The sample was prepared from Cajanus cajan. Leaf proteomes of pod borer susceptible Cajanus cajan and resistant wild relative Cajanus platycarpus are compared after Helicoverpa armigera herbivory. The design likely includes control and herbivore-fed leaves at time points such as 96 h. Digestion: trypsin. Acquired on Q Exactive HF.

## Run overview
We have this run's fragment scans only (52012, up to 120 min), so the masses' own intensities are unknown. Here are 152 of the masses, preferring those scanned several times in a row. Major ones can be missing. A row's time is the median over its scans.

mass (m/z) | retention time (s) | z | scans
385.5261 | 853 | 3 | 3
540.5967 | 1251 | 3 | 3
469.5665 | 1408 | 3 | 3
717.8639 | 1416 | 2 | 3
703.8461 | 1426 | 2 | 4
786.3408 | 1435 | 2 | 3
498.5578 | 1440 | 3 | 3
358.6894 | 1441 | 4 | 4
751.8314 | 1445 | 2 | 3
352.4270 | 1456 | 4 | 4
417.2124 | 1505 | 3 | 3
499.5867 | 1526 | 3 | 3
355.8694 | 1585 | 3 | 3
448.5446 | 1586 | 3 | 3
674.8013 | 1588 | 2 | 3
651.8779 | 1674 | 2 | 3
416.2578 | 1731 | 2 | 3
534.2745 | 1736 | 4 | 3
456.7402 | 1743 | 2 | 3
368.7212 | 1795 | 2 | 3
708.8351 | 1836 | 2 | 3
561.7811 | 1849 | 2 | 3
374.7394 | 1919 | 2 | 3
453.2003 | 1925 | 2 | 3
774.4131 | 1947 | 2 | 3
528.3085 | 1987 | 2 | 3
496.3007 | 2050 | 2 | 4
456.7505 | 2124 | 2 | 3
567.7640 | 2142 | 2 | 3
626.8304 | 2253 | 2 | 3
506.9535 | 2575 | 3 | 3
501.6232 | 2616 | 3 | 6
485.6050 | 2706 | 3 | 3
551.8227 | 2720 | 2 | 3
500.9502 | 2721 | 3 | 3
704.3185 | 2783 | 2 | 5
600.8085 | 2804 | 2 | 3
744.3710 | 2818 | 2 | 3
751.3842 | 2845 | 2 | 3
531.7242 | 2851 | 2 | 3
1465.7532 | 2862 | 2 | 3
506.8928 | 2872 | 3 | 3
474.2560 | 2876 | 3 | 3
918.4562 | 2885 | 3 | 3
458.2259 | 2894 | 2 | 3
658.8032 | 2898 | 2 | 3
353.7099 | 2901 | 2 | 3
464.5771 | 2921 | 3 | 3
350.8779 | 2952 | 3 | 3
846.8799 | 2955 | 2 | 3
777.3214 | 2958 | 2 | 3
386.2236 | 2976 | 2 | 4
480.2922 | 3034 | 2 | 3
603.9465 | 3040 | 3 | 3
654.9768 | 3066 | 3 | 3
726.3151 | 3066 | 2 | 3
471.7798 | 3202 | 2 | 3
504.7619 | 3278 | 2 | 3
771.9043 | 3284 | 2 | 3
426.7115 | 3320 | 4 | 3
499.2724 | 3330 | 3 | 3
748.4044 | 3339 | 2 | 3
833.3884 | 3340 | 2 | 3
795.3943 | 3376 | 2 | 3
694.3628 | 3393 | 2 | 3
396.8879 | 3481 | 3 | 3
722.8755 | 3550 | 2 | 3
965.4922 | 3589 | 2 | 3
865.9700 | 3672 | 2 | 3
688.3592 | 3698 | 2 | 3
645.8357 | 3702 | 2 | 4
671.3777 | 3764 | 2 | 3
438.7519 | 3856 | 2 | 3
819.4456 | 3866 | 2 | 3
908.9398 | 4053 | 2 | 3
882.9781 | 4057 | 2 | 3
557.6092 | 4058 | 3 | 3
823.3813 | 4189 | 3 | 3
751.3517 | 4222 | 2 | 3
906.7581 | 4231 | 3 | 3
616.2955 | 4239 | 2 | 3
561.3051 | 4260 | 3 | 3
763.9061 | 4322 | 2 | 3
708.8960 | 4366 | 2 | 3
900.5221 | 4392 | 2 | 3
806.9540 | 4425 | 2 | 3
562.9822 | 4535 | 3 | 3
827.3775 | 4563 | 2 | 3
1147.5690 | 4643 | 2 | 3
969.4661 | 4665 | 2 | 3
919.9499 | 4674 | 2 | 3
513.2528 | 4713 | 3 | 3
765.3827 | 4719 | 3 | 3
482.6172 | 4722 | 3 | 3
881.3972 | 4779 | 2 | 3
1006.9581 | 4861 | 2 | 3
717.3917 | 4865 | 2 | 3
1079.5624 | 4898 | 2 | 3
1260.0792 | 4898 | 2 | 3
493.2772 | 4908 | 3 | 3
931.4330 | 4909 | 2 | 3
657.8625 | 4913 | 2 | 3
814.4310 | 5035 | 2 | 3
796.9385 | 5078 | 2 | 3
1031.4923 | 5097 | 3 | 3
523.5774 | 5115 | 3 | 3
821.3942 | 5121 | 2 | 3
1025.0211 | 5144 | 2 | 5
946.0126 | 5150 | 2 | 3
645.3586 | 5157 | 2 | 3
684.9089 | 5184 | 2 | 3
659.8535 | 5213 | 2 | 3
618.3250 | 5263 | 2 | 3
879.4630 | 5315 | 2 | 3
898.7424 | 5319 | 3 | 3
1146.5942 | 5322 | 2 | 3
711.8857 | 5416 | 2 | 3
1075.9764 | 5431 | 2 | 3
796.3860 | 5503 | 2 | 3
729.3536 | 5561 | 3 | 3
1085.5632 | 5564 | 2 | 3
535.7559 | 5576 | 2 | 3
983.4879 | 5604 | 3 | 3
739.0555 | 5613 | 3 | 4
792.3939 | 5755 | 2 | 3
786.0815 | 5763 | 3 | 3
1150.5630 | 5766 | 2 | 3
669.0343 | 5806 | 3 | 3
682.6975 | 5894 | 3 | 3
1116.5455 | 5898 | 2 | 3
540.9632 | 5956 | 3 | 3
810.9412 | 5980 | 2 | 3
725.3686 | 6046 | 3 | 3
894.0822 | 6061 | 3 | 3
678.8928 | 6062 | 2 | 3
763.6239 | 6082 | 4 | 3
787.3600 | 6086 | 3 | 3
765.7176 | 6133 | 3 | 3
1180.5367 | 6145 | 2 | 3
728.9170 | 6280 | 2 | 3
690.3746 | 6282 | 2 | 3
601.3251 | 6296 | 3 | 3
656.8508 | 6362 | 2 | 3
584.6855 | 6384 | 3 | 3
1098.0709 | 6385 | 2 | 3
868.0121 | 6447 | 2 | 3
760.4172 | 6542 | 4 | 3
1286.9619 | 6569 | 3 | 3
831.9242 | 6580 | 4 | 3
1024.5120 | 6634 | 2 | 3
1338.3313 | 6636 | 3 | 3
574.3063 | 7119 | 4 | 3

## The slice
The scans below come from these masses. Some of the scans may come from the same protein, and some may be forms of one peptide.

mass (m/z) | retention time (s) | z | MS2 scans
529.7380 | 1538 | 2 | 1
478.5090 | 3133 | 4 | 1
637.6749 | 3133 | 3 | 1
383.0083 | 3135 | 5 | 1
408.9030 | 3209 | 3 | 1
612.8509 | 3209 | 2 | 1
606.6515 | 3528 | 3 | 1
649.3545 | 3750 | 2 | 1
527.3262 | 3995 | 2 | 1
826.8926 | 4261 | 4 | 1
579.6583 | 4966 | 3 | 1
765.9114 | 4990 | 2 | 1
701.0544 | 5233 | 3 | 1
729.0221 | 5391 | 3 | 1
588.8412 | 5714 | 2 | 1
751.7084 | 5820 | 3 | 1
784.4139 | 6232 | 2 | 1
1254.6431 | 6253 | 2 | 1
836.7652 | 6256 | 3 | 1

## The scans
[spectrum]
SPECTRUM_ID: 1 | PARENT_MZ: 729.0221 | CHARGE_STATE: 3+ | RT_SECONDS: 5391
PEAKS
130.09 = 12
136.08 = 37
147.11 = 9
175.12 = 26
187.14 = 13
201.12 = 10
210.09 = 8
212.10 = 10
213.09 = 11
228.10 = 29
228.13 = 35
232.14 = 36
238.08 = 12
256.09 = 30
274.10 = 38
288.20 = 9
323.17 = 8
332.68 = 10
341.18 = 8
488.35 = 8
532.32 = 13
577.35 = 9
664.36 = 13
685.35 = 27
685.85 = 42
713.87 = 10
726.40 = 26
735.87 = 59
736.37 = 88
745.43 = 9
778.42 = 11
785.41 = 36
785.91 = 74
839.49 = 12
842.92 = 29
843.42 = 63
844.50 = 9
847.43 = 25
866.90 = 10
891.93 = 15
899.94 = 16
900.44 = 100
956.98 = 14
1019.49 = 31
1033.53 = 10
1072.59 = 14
Likeliest peptide: DGTLNDVTGLYSGLDRFEGR
Conf.: probable, 90%
Source protein: valine--tRNA ligase (KK1_014623, A0A151SWL9)
Interpreted peaks: 175.12 = y1, 232.14 = y2, 664.36 = y5, 332.68 = y5²⁺, 685.35 = y12²⁺, 735.87 = y13²⁺, 785.41 = y14²⁺, 842.92 = y15²⁺, 899.94 = y16²⁺, 274.10 = b3, 1019.49 = y9-NH3, 256.09 = b3-H2O, 136.08 = imm. Y, 685.85 = y12²⁺ isotope, 736.37 = y13²⁺ isotope

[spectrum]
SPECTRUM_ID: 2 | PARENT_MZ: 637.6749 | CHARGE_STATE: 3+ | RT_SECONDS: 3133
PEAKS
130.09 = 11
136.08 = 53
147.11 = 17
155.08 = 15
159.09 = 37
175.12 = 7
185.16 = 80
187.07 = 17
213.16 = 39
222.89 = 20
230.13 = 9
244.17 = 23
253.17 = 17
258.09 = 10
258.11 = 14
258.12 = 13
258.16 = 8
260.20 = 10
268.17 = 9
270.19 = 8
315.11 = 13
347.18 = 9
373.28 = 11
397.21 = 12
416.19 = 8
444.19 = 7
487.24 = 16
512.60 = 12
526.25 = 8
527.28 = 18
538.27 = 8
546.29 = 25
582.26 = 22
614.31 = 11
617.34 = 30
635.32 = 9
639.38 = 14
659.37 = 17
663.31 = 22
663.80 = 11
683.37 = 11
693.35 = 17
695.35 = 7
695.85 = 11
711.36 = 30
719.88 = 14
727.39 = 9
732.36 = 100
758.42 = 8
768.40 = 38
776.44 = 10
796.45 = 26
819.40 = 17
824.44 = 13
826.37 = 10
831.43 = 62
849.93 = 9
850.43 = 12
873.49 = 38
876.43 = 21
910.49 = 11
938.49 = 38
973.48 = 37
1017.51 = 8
Likeliest peptide: VIYPGLEEHPHHELLK
Conf.: secure, 99%
Source protein: Methionine gamma-lyase (KK1_007257, A0A151U5H1)
Interpreted peaks: 147.11 = y1, 260.20 = y2, 373.28 = y3, 776.44 = y6, 873.49 = y7, 719.88 = y12²⁺, 768.40 = y13²⁺, 512.60 = y13³⁺, 849.93 = y14²⁺, 213.16 = b2, 130.09 = y1-NH3, 711.36 = y12-NH3²⁺, 185.16 = a2, 268.17 = PGL internal, 397.21 = PGLE internal, 526.25 = PGLEE internal, 614.31 = PHHEL internal, 663.31 = PGLEEH internal, 727.39 = PHHELL internal, 136.08 = imm. Y, 850.43 = y14²⁺ isotope
Probable second peptide in the scan: IRPC(+57.02)PSINPGC(+57.02)ISTNPK (3+), giving 244.17 = y2, 270.19 = b2, 527.28 = b4, 546.29 = y5, 659.37 = y6, 819.40 = y7, 824.44 = b7, 876.43 = y8, 938.49 = b8, 973.48 = y9

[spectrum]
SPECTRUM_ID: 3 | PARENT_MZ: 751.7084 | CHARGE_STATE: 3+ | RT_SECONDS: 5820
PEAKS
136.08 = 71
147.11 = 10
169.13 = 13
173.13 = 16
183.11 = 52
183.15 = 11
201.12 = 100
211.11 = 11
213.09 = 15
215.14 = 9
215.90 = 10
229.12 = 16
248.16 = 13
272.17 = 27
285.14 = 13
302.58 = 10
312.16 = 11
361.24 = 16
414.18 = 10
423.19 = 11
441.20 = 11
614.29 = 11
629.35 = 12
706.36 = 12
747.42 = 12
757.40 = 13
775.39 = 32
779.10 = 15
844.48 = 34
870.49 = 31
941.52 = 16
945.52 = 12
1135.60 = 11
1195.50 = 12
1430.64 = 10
Likeliest peptide: no confident match

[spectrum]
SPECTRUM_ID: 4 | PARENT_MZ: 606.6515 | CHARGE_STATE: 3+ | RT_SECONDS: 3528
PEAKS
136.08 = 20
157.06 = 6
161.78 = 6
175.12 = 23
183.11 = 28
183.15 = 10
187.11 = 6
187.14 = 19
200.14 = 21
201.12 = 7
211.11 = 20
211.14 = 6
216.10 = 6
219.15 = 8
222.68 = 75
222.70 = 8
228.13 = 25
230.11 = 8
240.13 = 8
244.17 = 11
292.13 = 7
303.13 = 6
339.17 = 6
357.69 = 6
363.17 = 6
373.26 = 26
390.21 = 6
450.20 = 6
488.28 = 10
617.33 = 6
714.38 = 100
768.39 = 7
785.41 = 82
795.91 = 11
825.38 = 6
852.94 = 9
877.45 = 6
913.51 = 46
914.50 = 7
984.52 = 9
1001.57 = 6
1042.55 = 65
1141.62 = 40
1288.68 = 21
Likeliest peptide: LNSSQFVEKAPEDVVR
Conf.: secure, 99%
Source protein: valine--tRNA ligase (KK1_014623, A0A151SWL9)
Interpreted peaks: 175.12 = y1, 373.26 = y3, 488.28 = y4, 617.33 = y5, 714.38 = y6, 357.69 = y6²⁺, 785.41 = y7, 913.51 = y8, 1042.55 = y9, 1141.62 = y10, 1288.68 = y11, 795.91 = y14²⁺, 852.94 = y15²⁺, 228.13 = b2, 768.39 = y7-NH3, 211.11 = b2-NH3, 200.14 = a2, 216.10 = SQ internal, 303.13 = SSQ internal, 363.17 = SQF internal, 450.20 = SSQF internal

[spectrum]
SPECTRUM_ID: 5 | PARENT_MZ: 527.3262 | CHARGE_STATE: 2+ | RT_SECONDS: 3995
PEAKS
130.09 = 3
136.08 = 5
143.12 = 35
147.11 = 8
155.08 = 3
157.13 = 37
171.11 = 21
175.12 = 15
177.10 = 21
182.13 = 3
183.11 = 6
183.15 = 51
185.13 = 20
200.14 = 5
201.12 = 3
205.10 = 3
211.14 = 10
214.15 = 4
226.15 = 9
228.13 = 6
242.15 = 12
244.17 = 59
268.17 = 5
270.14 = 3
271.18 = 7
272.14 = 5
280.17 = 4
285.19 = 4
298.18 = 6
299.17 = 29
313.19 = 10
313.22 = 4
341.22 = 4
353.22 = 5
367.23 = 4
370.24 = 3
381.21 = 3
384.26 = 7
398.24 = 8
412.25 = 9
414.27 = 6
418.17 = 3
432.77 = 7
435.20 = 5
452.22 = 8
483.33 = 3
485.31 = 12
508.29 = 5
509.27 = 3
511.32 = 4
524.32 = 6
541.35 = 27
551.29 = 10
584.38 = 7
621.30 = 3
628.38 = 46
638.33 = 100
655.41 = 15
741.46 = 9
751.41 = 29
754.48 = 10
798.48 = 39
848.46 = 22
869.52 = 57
Likeliest peptide: ALAGISPGLVR
Conf.: secure, 99%
Source protein: Methionine gamma-lyase (KK1_007257, A0A151U5H1)
Interpreted peaks: 175.12 = y1, 541.35 = y5, 271.18 = y5²⁺, 628.38 = y6, 741.46 = y7, 798.48 = y8, 869.52 = y9, 185.13 = b2, 313.19 = b4, 370.24 = y3-NH3, 524.32 = y5-NH3, 157.13 = a2, 285.19 = a4, 242.15 = LAG internal, 268.17 = PGL internal, 280.17 = ISP-H2O internal, 298.18 = ISP internal, 367.23 = PGLV internal
Probable second peptide in the scan: GFPISVYNR (2+), giving 205.10 = b2, 452.22 = y3, 551.29 = y4, 638.33 = y5, 751.41 = y6, 848.46 = y7

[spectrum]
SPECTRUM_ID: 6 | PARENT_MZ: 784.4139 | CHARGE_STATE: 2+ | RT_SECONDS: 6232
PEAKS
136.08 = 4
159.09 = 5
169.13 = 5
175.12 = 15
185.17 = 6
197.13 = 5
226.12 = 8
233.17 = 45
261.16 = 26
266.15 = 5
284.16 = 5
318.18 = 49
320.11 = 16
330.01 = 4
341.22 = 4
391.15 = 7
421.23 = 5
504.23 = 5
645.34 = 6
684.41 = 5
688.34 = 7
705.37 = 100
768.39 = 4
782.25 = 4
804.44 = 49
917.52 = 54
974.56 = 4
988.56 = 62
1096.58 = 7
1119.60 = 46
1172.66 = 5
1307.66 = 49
Likeliest peptide: FIGMMAIVPQTFGR
Conf.: probable, 90%
Source protein: valine--tRNA ligase (KK1_014623, A0A151SWL9)
Interpreted peaks: 175.12 = y1, 705.37 = y6, 804.44 = y7, 917.52 = y8, 988.56 = y9, 1119.60 = y10, 1307.66 = y12, 261.16 = b2, 318.18 = b3, 688.34 = y6-NH3, 233.17 = a2, 169.13 = VP-CO internal, 197.13 = VP internal, 226.12 = PQ internal, 320.11 = GMM internal, 391.15 = GMMA internal

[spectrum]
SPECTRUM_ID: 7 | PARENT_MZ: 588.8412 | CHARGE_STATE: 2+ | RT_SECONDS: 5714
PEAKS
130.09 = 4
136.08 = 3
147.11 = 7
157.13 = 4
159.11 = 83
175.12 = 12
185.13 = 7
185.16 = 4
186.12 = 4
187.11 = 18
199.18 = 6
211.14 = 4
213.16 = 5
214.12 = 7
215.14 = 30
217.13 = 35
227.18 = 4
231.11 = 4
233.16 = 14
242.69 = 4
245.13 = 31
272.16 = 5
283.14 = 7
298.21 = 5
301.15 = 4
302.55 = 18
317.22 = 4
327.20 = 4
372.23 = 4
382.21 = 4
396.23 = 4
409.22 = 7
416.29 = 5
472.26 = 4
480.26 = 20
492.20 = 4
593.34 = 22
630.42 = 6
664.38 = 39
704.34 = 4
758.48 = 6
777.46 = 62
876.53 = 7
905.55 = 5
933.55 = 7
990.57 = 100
Likeliest peptide: SVGGVLALAFSR
Conf.: secure, 99%
Source protein: Protein TRIGALACTOSYLDIACYLGLYCEROL 1 (KK1_040711, A0A151R603)
Interpreted peaks: 175.12 = y1, 409.22 = y3, 480.26 = y4, 593.34 = y5, 664.38 = y6, 777.46 = y7, 876.53 = y8, 933.55 = y9, 990.57 = y10, 187.11 = b2, 301.15 = b4, 283.14 = b4-H2O, 382.21 = b5-H2O, 159.11 = a2, 157.13 = LA-CO internal, 185.13 = LA internal, 185.16 = VL-CO internal, 213.16 = VL internal, 214.12 = VGG internal, 298.21 = LAL internal, 327.20 = GGVL internal

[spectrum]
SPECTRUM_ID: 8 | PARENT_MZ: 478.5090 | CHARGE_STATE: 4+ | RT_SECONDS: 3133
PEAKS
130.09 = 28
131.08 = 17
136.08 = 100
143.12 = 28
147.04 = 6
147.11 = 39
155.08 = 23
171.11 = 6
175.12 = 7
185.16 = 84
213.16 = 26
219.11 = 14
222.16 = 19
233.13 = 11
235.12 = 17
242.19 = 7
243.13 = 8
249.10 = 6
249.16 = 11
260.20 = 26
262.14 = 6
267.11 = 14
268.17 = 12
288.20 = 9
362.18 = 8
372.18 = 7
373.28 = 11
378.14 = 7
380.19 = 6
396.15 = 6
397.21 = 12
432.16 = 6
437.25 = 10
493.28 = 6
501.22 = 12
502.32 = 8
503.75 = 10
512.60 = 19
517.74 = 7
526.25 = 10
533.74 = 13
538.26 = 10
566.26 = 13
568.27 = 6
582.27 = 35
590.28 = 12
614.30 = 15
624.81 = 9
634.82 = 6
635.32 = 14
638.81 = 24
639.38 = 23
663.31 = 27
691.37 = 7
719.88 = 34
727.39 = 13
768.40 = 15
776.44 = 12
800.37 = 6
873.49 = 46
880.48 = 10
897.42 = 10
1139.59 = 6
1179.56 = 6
Same neutral mass as scan 2, in a different charge state and at about the same time. Recurring here: that scan's y1, y2, y3, y6, y7, y12²⁺, y13²⁺ and y13³⁺.
Likeliest peptide: VIYPGLEEHPHHELLK
Conf.: secure, 99%
Source protein: Methionine gamma-lyase (KK1_007257, A0A151U5H1)
Interpreted peaks: 147.11 = y1, 260.20 = y2, 373.28 = y3, 502.32 = y4, 639.38 = y5, 776.44 = y6, 873.49 = y7, 437.25 = y7²⁺, 1139.59 = y9, 634.82 = y10²⁺, 691.37 = y11²⁺, 719.88 = y12²⁺, 768.40 = y13²⁺, 512.60 = y13³⁺, 213.16 = b2, 130.09 = y1-NH3, 242.19 = y2-H2O, 185.16 = a2, 143.12 = GL-CO internal, 155.08 = PG internal, 171.11 = GL internal, 235.12 = HP internal, 243.13 = LE internal, 249.10 = EH-H2O internal, 267.11 = EH internal, 268.17 = PGL internal, 362.18 = HEL-H2O internal, 372.18 = LEE internal, 378.14 = EEH-H2O internal, 380.19 = HEL internal, 396.15 = EEH internal, 397.21 = PGLE internal, 493.28 = HELL internal, 501.22 = EHPH internal, 526.25 = PGLEE internal, 614.30 = PHHEL internal, 663.31 = PGLEEH internal, 727.39 = PHHELL internal, 136.08 = imm. Y

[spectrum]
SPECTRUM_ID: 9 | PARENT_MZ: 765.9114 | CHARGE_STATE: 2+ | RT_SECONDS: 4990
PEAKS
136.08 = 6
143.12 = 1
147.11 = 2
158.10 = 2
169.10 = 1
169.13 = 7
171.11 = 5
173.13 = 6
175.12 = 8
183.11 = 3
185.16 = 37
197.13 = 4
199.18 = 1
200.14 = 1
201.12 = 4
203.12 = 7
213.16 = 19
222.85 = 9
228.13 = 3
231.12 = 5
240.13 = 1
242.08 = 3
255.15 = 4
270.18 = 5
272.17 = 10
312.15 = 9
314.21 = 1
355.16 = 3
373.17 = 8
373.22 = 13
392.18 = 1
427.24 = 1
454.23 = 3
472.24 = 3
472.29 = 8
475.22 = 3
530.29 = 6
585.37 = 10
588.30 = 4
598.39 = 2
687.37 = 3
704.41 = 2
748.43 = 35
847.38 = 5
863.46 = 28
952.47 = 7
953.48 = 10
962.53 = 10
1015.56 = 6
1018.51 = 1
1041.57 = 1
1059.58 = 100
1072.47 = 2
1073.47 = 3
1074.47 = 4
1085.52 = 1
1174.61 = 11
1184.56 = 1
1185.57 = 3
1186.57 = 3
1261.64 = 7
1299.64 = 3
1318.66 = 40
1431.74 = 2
Likeliest peptide: VLGSDPVDYLVTPR
Conf.: secure, 99%
Source protein: Protein TRIGALACTOSYLDIACYLGLYCEROL 1 (KK1_040711, A0A151R603)
Interpreted peaks: 175.12 = y1, 272.17 = y2, 373.22 = y3, 472.29 = y4, 585.37 = y5, 748.43 = y6, 863.46 = y7, 962.53 = y8, 1059.58 = y9, 530.29 = y9²⁺, 1174.61 = y10, 1261.64 = y11, 1318.66 = y12, 1431.74 = y13, 213.16 = b2, 270.18 = b3, 472.24 = b5, 255.15 = y2-NH3, 1041.57 = y9-H2O, 454.23 = b5-H2O, 185.16 = a2, 143.12 = LG-CO internal, 169.13 = PV-CO internal, 171.11 = LG internal, 173.13 = VT-CO internal, 183.11 = VT-H2O internal, 197.13 = PV internal, 201.12 = VT internal, 312.15 = DPV internal, 314.21 = LVT internal, 373.17 = LGSD internal, 392.18 = DYL internal, 475.22 = PVDY internal, 588.30 = PVDYL internal, 687.37 = PVDYLV internal, 136.08 = imm. Y

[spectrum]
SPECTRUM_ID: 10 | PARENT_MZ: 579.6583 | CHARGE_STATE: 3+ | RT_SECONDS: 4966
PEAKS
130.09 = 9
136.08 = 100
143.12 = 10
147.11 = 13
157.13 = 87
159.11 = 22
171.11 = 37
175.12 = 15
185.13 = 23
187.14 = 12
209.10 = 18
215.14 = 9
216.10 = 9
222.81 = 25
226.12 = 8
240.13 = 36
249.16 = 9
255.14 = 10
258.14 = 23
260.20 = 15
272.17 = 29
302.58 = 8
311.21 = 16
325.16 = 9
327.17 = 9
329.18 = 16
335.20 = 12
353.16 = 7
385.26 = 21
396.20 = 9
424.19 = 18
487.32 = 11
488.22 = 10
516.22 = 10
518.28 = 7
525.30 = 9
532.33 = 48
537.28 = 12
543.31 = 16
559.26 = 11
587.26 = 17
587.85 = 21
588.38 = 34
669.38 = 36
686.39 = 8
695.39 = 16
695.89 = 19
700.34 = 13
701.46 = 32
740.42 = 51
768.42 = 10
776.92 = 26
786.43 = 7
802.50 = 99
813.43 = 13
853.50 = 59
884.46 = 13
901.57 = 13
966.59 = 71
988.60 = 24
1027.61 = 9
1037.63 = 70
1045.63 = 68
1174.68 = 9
Likeliest peptide: ALYGGTHALLAHFLPR
Conf.: secure, 99%
Source protein: Methionine gamma-lyase (KK1_007257, A0A151U5H1)
Interpreted peaks: 175.12 = y1, 272.17 = y2, 385.26 = y3, 532.33 = y4, 669.38 = y5, 335.20 = y5²⁺, 740.42 = y6, 853.50 = y7, 966.59 = y8, 1037.63 = y9, 1174.68 = y10, 587.85 = y10²⁺, 695.39 = y13²⁺, 776.92 = y14²⁺, 518.28 = y14³⁺, 185.13 = b2, 700.34 = b7, 884.46 = b9, 255.14 = y2-NH3, 686.39 = y13-H2O²⁺, 157.13 = a2, 209.10 = HA internal, 216.10 = GGT internal, 353.16 = GGTH internal, 136.08 = imm. Y, 695.89 = y13²⁺ isotope

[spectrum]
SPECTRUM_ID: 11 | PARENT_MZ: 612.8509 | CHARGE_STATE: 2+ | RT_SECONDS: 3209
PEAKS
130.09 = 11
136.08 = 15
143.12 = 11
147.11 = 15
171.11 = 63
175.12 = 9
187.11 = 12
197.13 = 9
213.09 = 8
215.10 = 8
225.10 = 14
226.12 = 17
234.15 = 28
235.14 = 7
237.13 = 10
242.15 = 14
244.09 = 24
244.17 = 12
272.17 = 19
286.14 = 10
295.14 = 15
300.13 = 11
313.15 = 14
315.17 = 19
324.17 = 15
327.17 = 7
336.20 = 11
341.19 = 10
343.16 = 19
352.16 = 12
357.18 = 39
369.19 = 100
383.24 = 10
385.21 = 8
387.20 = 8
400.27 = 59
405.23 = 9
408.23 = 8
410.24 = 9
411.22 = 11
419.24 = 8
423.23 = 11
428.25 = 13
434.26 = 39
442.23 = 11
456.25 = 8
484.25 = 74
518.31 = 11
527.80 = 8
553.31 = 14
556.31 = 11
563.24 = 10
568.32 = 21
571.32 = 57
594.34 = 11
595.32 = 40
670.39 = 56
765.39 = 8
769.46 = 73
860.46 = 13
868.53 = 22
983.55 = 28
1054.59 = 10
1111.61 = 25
Likeliest peptide: LGADVVVHSISK
Conf.: secure, 99%
Source protein: Methionine gamma-lyase (KK1_007257, A0A151U5H1)
Interpreted peaks: 147.11 = y1, 234.15 = y2, 434.26 = y4, 571.32 = y5, 670.39 = y6, 769.46 = y7, 868.53 = y8, 983.55 = y9, 1054.59 = y10, 527.80 = y10²⁺, 1111.61 = y11, 556.31 = y11²⁺, 171.11 = b2, 242.15 = b3, 357.18 = b4, 456.25 = b5, 130.09 = y1-NH3, 553.31 = y5-H2O, 860.46 = b9-H2O, 143.12 = a2, 428.25 = a5, 187.11 = DV-CO internal, 215.10 = DV internal, 225.10 = HS internal, 237.13 = VH internal, 244.09 = GAD internal, 286.14 = ADV internal, 324.17 = VHS internal, 336.20 = VVH internal, 343.16 = GADV internal, 385.21 = ADVV internal, 423.23 = VVHS internal

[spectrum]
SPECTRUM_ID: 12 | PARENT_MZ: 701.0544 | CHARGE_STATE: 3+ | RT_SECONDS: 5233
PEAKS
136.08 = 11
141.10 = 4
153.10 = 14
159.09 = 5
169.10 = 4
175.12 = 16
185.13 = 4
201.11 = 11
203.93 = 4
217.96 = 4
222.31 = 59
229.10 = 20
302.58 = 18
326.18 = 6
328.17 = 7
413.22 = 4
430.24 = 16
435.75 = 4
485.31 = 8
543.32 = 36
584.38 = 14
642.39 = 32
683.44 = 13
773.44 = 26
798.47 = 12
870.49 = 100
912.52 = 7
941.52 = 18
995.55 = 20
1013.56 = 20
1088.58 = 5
Likeliest peptide: KGVTVVVDNTFAPMVLSPAR
Conf.: secure, 99%
Source protein: Methionine gamma-lyase (KK1_007257, A0A151U5H1)
Interpreted peaks: 175.12 = y1, 430.24 = y4, 543.32 = y5, 642.39 = y6, 773.44 = y7, 870.49 = y8, 435.75 = y8²⁺, 941.52 = y9, 1088.58 = y10, 485.31 = b5, 584.38 = b6, 683.44 = b7, 798.47 = b8, 912.52 = b9, 1013.56 = b10, 326.18 = y3-NH3, 413.22 = y4-NH3, 169.10 = b2-NH3, 995.55 = b10-H2O, 201.11 = PM-CO internal, 229.10 = PM internal, 328.17 = PMV internal

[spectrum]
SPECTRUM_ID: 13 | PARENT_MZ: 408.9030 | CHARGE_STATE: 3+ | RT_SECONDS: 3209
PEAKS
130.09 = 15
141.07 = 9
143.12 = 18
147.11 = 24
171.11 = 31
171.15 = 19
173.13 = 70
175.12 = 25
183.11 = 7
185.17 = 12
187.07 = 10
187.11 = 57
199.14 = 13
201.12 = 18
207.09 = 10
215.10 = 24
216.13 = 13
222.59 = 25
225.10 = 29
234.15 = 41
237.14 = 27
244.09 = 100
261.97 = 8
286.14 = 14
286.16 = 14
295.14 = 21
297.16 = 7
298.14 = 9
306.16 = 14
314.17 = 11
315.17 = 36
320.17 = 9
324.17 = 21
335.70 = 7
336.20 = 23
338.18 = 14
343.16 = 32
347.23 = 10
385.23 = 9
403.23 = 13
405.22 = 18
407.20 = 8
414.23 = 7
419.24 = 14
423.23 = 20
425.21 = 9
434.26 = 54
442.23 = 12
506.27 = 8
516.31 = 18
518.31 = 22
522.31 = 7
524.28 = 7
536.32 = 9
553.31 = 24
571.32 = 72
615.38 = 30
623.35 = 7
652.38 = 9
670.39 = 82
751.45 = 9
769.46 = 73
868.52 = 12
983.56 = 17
The same neutral mass as scan 11, at another charge and at about the same time. The peaks in common include that scan's y1, y2, y4, y5, y6, y7, y8 and y9.
Likeliest peptide: LGADVVVHSISK
Conf.: secure, 99%
Source protein: Methionine gamma-lyase (KK1_007257, A0A151U5H1)
Interpreted peaks: 147.11 = y1, 234.15 = y2, 347.23 = y3, 434.26 = y4, 571.32 = y5, 286.16 = y5²⁺, 670.39 = y6, 335.70 = y6²⁺, 769.46 = y7, 385.23 = y7²⁺, 868.52 = y8, 983.56 = y9, 171.11 = b2, 130.09 = y1-NH3, 216.13 = y2-H2O, 553.31 = y5-H2O, 652.38 = y6-H2O, 751.45 = y7-H2O, 143.12 = a2, 403.23 = precursor-NH3³⁺, 244.09 = GAD internal, 286.14 = ADV internal, 306.16 = VHS-H2O internal, 314.17 = DVV internal, 320.17 = HSI-H2O internal, 324.17 = VHS internal, 336.20 = VVH internal, 338.18 = HSI internal, 343.16 = GADV internal, 423.23 = VVHS internal, 425.21 = HSIS internal

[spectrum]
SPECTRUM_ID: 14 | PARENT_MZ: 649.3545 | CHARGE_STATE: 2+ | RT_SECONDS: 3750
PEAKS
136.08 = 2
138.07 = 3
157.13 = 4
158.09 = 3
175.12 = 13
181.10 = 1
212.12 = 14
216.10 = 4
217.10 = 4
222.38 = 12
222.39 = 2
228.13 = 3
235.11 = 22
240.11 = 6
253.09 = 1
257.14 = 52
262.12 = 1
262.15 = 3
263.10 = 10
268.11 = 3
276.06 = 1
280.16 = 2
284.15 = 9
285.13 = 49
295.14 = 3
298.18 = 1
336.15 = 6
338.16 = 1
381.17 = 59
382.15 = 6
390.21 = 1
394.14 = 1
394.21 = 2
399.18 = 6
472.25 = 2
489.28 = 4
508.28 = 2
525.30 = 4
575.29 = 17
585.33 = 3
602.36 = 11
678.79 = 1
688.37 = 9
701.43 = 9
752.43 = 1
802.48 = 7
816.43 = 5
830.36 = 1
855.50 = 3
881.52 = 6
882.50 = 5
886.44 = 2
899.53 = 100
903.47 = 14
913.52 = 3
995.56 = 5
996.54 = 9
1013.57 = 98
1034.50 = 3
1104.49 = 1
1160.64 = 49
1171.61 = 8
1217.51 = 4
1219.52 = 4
Likeliest peptide: HFNPTVLNLSR
Conf.: secure, 99%
Source protein: Methionine gamma-lyase (KK1_007257, A0A151U5H1)
Interpreted peaks: 175.12 = y1, 262.15 = y2, 489.28 = y4, 602.36 = y5, 701.43 = y6, 802.48 = y7, 899.53 = y8, 1013.57 = y9, 1160.64 = y10, 285.13 = b2, 399.18 = b3, 158.09 = y1-NH3, 472.25 = y4-NH3, 585.33 = y5-NH3, 881.52 = y8-H2O, 882.50 = y8-NH3, 995.56 = y9-H2O, 996.54 = y9-NH3, 381.17 = b3-H2O, 382.15 = b3-NH3, 257.14 = a2, 228.13 = LN internal, 262.12 = FN internal, 280.16 = PTV-H2O internal, 298.18 = PTV internal, 525.30 = PTVLN internal

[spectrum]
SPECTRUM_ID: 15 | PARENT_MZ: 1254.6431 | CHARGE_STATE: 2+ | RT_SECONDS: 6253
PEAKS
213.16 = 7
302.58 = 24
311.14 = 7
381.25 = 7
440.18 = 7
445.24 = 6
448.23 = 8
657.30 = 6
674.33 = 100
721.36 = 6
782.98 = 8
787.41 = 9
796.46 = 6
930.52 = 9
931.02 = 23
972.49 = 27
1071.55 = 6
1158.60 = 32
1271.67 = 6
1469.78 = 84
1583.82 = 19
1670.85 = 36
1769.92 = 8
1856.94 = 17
Likeliest peptide: VLYFESVSNPTLSVANIPELC(+57.02)R
Conf.: secure, 99%
Source protein: Methionine gamma-lyase (KK1_007257, A0A151U5H1)
Interpreted peaks: 448.23 = y3, 674.33 = y5, 787.41 = y6, 972.49 = y8, 1071.55 = y9, 1158.60 = y10, 1271.67 = y11, 1469.78 = y13, 1583.82 = y14, 1670.85 = y15, 1769.92 = y16, 1856.94 = y17, 213.16 = b2, 657.30 = y5-NH3, 721.36 = b6-H2O, 311.14 = YF internal, 440.18 = YFE internal

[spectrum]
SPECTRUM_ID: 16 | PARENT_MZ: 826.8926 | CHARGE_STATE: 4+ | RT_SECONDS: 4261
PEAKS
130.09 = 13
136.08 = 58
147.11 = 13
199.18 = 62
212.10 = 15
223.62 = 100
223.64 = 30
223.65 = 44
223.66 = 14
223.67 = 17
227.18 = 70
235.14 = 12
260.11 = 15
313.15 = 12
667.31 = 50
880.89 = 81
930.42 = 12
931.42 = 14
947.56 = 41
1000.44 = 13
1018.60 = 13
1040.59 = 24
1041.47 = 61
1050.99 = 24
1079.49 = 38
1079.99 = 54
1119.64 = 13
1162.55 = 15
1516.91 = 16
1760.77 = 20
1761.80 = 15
Likeliest peptide: IIVC(+57.02)AGGPNTYGPGSVPHSFNHPNYPYMEK at M+1
Conf.: probable, 90%
Source protein: Protein transport protein SEC23 (KK1_010992, A0A151TXC4)
Interpreted peaks: 147.11 = y1, 667.31 = y5, 1041.47 = y8, 1760.77 = y14, 880.89 = y14²⁺, 930.42 = y15²⁺, 1050.99 = y18²⁺, 1079.49 = y19²⁺, 227.18 = b2, 130.09 = y1-NH3, 199.18 = a2, 212.10 = PN internal, 260.11 = VC(+57.02) internal, 313.15 = PNT internal, 136.08 = imm. Y, 1079.99 = y19²⁺ isotope

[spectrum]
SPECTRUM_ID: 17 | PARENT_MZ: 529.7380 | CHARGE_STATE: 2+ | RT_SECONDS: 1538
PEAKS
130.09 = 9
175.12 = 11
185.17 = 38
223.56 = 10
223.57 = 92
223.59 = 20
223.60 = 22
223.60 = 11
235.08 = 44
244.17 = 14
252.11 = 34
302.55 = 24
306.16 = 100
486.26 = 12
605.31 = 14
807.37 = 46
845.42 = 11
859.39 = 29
Likeliest peptide: NHSDAIDMR
Conf.: secure, 99%
Source protein: Protein transport protein SEC23 (KK1_010992, A0A151TXC4)
Interpreted peaks: 175.12 = y1, 306.16 = y2, 605.31 = y5, 807.37 = y7, 252.11 = b2, 235.08 = b2-NH3

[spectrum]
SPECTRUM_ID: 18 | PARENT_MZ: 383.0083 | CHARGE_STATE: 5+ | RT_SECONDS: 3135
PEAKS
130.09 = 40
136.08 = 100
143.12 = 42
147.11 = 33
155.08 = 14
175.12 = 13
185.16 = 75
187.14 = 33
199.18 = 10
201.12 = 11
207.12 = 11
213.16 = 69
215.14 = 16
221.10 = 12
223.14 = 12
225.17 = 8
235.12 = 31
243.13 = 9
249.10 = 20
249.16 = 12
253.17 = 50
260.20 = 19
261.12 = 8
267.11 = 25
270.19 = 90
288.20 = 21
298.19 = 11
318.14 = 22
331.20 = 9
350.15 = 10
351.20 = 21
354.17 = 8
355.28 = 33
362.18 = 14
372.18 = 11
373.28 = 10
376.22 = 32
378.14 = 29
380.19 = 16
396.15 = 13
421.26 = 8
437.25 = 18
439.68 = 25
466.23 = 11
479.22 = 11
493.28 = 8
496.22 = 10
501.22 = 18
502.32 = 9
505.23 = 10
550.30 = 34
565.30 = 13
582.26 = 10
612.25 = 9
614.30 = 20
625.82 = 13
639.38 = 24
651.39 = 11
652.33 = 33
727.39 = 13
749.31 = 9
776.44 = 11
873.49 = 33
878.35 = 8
The same neutral mass as scan 8, in a different charge state and at about the same time. The peaks in common include that scan's y1, y2, y3, y4, y5, y6, y7 and y7²⁺.
Likeliest peptide: VIYPGLEEHPHHELLK
Conf.: secure, 99%
Source protein: Methionine gamma-lyase (KK1_007257, A0A151U5H1)
Interpreted peaks: 147.11 = y1, 260.20 = y2, 373.28 = y3, 187.14 = y3²⁺, 502.32 = y4, 639.38 = y5, 776.44 = y6, 873.49 = y7, 437.25 = y7²⁺, 213.16 = b2, 376.22 = b3, 130.09 = y1-NH3, 625.82 = y10-H2O²⁺, 185.16 = a2, 318.14 = YPG internal, 354.17 = LEE-H2O internal, 362.18 = HEL-H2O internal, 372.18 = LEE internal, 378.14 = EEH-H2O internal, 380.19 = HEL internal, 396.15 = EEH internal, 493.28 = HELL internal, 501.22 = EHPH internal, 614.30 = PHHEL internal, 727.39 = PHHELL internal, 136.08 = imm. Y

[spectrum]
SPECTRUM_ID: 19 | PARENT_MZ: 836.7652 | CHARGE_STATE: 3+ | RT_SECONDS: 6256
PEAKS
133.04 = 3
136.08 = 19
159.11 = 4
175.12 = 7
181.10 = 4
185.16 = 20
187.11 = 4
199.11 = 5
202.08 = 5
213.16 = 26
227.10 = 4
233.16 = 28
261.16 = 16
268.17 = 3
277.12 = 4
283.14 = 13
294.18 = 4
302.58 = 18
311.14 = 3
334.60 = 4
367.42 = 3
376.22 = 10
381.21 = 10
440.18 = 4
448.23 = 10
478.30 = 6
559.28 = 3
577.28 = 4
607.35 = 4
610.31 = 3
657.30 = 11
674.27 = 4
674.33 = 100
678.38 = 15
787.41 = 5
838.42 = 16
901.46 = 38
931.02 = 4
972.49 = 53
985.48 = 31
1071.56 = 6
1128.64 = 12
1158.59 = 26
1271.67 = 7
The same neutral mass as scan 15, at another charge and at about the same time. Recurring here: that scan's b2, y3, y5, y6, y8, y9, y10 and y11.
Likeliest peptide: VLYFESVSNPTLSVANIPELC(+57.02)R
Conf.: secure, 99%
Source protein: Methionine gamma-lyase (KK1_007257, A0A151U5H1)
Interpreted peaks: 175.12 = y1, 448.23 = y3, 577.28 = y4, 674.33 = y5, 787.41 = y6, 901.46 = y7, 972.49 = y8, 1071.56 = y9, 1158.59 = y10, 1271.67 = y11, 213.16 = b2, 376.22 = b3, 657.30 = y5-NH3, 185.16 = a2, 159.11 = SV-CO internal, 181.10 = PT-H2O internal, 187.11 = SV internal, 199.11 = PT internal, 202.08 = SN internal, 227.10 = PE internal, 277.12 = FE internal, 283.14 = YF-CO internal, 311.14 = YF internal, 440.18 = YFE internal, 133.04 = imm. C(cam), 136.08 = imm. Y

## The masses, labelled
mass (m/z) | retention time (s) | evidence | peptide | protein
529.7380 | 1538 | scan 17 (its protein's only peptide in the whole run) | NHSDAIDMR | Protein transport protein SEC23 (A0A151TXC4) (rests on one peptide)
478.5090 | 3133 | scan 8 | VIYPGLEEHPHHELLK | Methionine gamma-lyase (A0A151U5H1)
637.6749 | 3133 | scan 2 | VIYPGLEEHPHHELLK | Methionine gamma-lyase (A0A151U5H1)
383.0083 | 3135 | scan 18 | VIYPGLEEHPHHELLK | Methionine gamma-lyase (A0A151U5H1)
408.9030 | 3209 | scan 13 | LGADVVVHSISK | Methionine gamma-lyase (A0A151U5H1)
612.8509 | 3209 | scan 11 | LGADVVVHSISK | Methionine gamma-lyase (A0A151U5H1)
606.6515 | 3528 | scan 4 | LNSSQFVEKAPEDVVR | valine--tRNA ligase (A0A151SWL9)
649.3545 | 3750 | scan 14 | HFNPTVLNLSR | Methionine gamma-lyase (A0A151U5H1)
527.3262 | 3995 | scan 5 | ALAGISPGLVR | Methionine gamma-lyase (A0A151U5H1)
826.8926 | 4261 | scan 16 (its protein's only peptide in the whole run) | IIVC(+57.02)AGGPNTYGPGSVPHSFNHPNYPYMEK at M+1 | Protein transport protein SEC23 (A0A151TXC4) (rests on one peptide)
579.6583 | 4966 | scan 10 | ALYGGTHALLAHFLPR | Methionine gamma-lyase (A0A151U5H1)
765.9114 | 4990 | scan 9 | VLGSDPVDYLVTPR | Protein TRIGALACTOSYLDIACYLGLYCEROL 1 (A0A151R603)
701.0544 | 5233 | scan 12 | KGVTVVVDNTFAPMVLSPAR | Methionine gamma-lyase (A0A151U5H1)
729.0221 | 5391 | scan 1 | DGTLNDVTGLYSGLDRFEGR | valine--tRNA ligase (A0A151SWL9)
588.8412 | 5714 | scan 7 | SVGGVLALAFSR | Protein TRIGALACTOSYLDIACYLGLYCEROL 1 (A0A151R603)
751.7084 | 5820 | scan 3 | unassigned | -
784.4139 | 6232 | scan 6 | FIGMMAIVPQTFGR | valine--tRNA ligase (A0A151SWL9)
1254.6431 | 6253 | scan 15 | VLYFESVSNPTLSVANIPELC(+57.02)R | Methionine gamma-lyase (A0A151U5H1)
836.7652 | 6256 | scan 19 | VLYFESVSNPTLSVANIPELC(+57.02)R | Methionine gamma-lyase (A0A151U5H1)

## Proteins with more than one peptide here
- Scans 1, 4 and 6: 3 peptides of valine--tRNA ligase (KK1_014623, A0A151SWL9). These scans cover residues 272-285, 332-351 and 896-911 of its 942 residues.
- Scans 2, 5, 8, 10, 11, 12, 13, 14, 15, 18 and 19: 7 peptides of Methionine gamma-lyase (KK1_007257, A0A151U5H1). These scans cover residues 37-47, 87-102, 130-151, 156-187, 265-280 and 347-357 of its 384 residues.
- Scans 7 and 9: 2 peptides of Protein TRIGALACTOSYLDIACYLGLYCEROL 1 (KK1_040711, A0A151R603). These scans cover residues 163-174 and 188-201 of its 322 residues.
- Scans 16 and 17: 2 peptides of Protein transport protein SEC23 (KK1_010992, A0A151TXC4). These scans cover residues 417-446 and 638-646 of its 870 residues.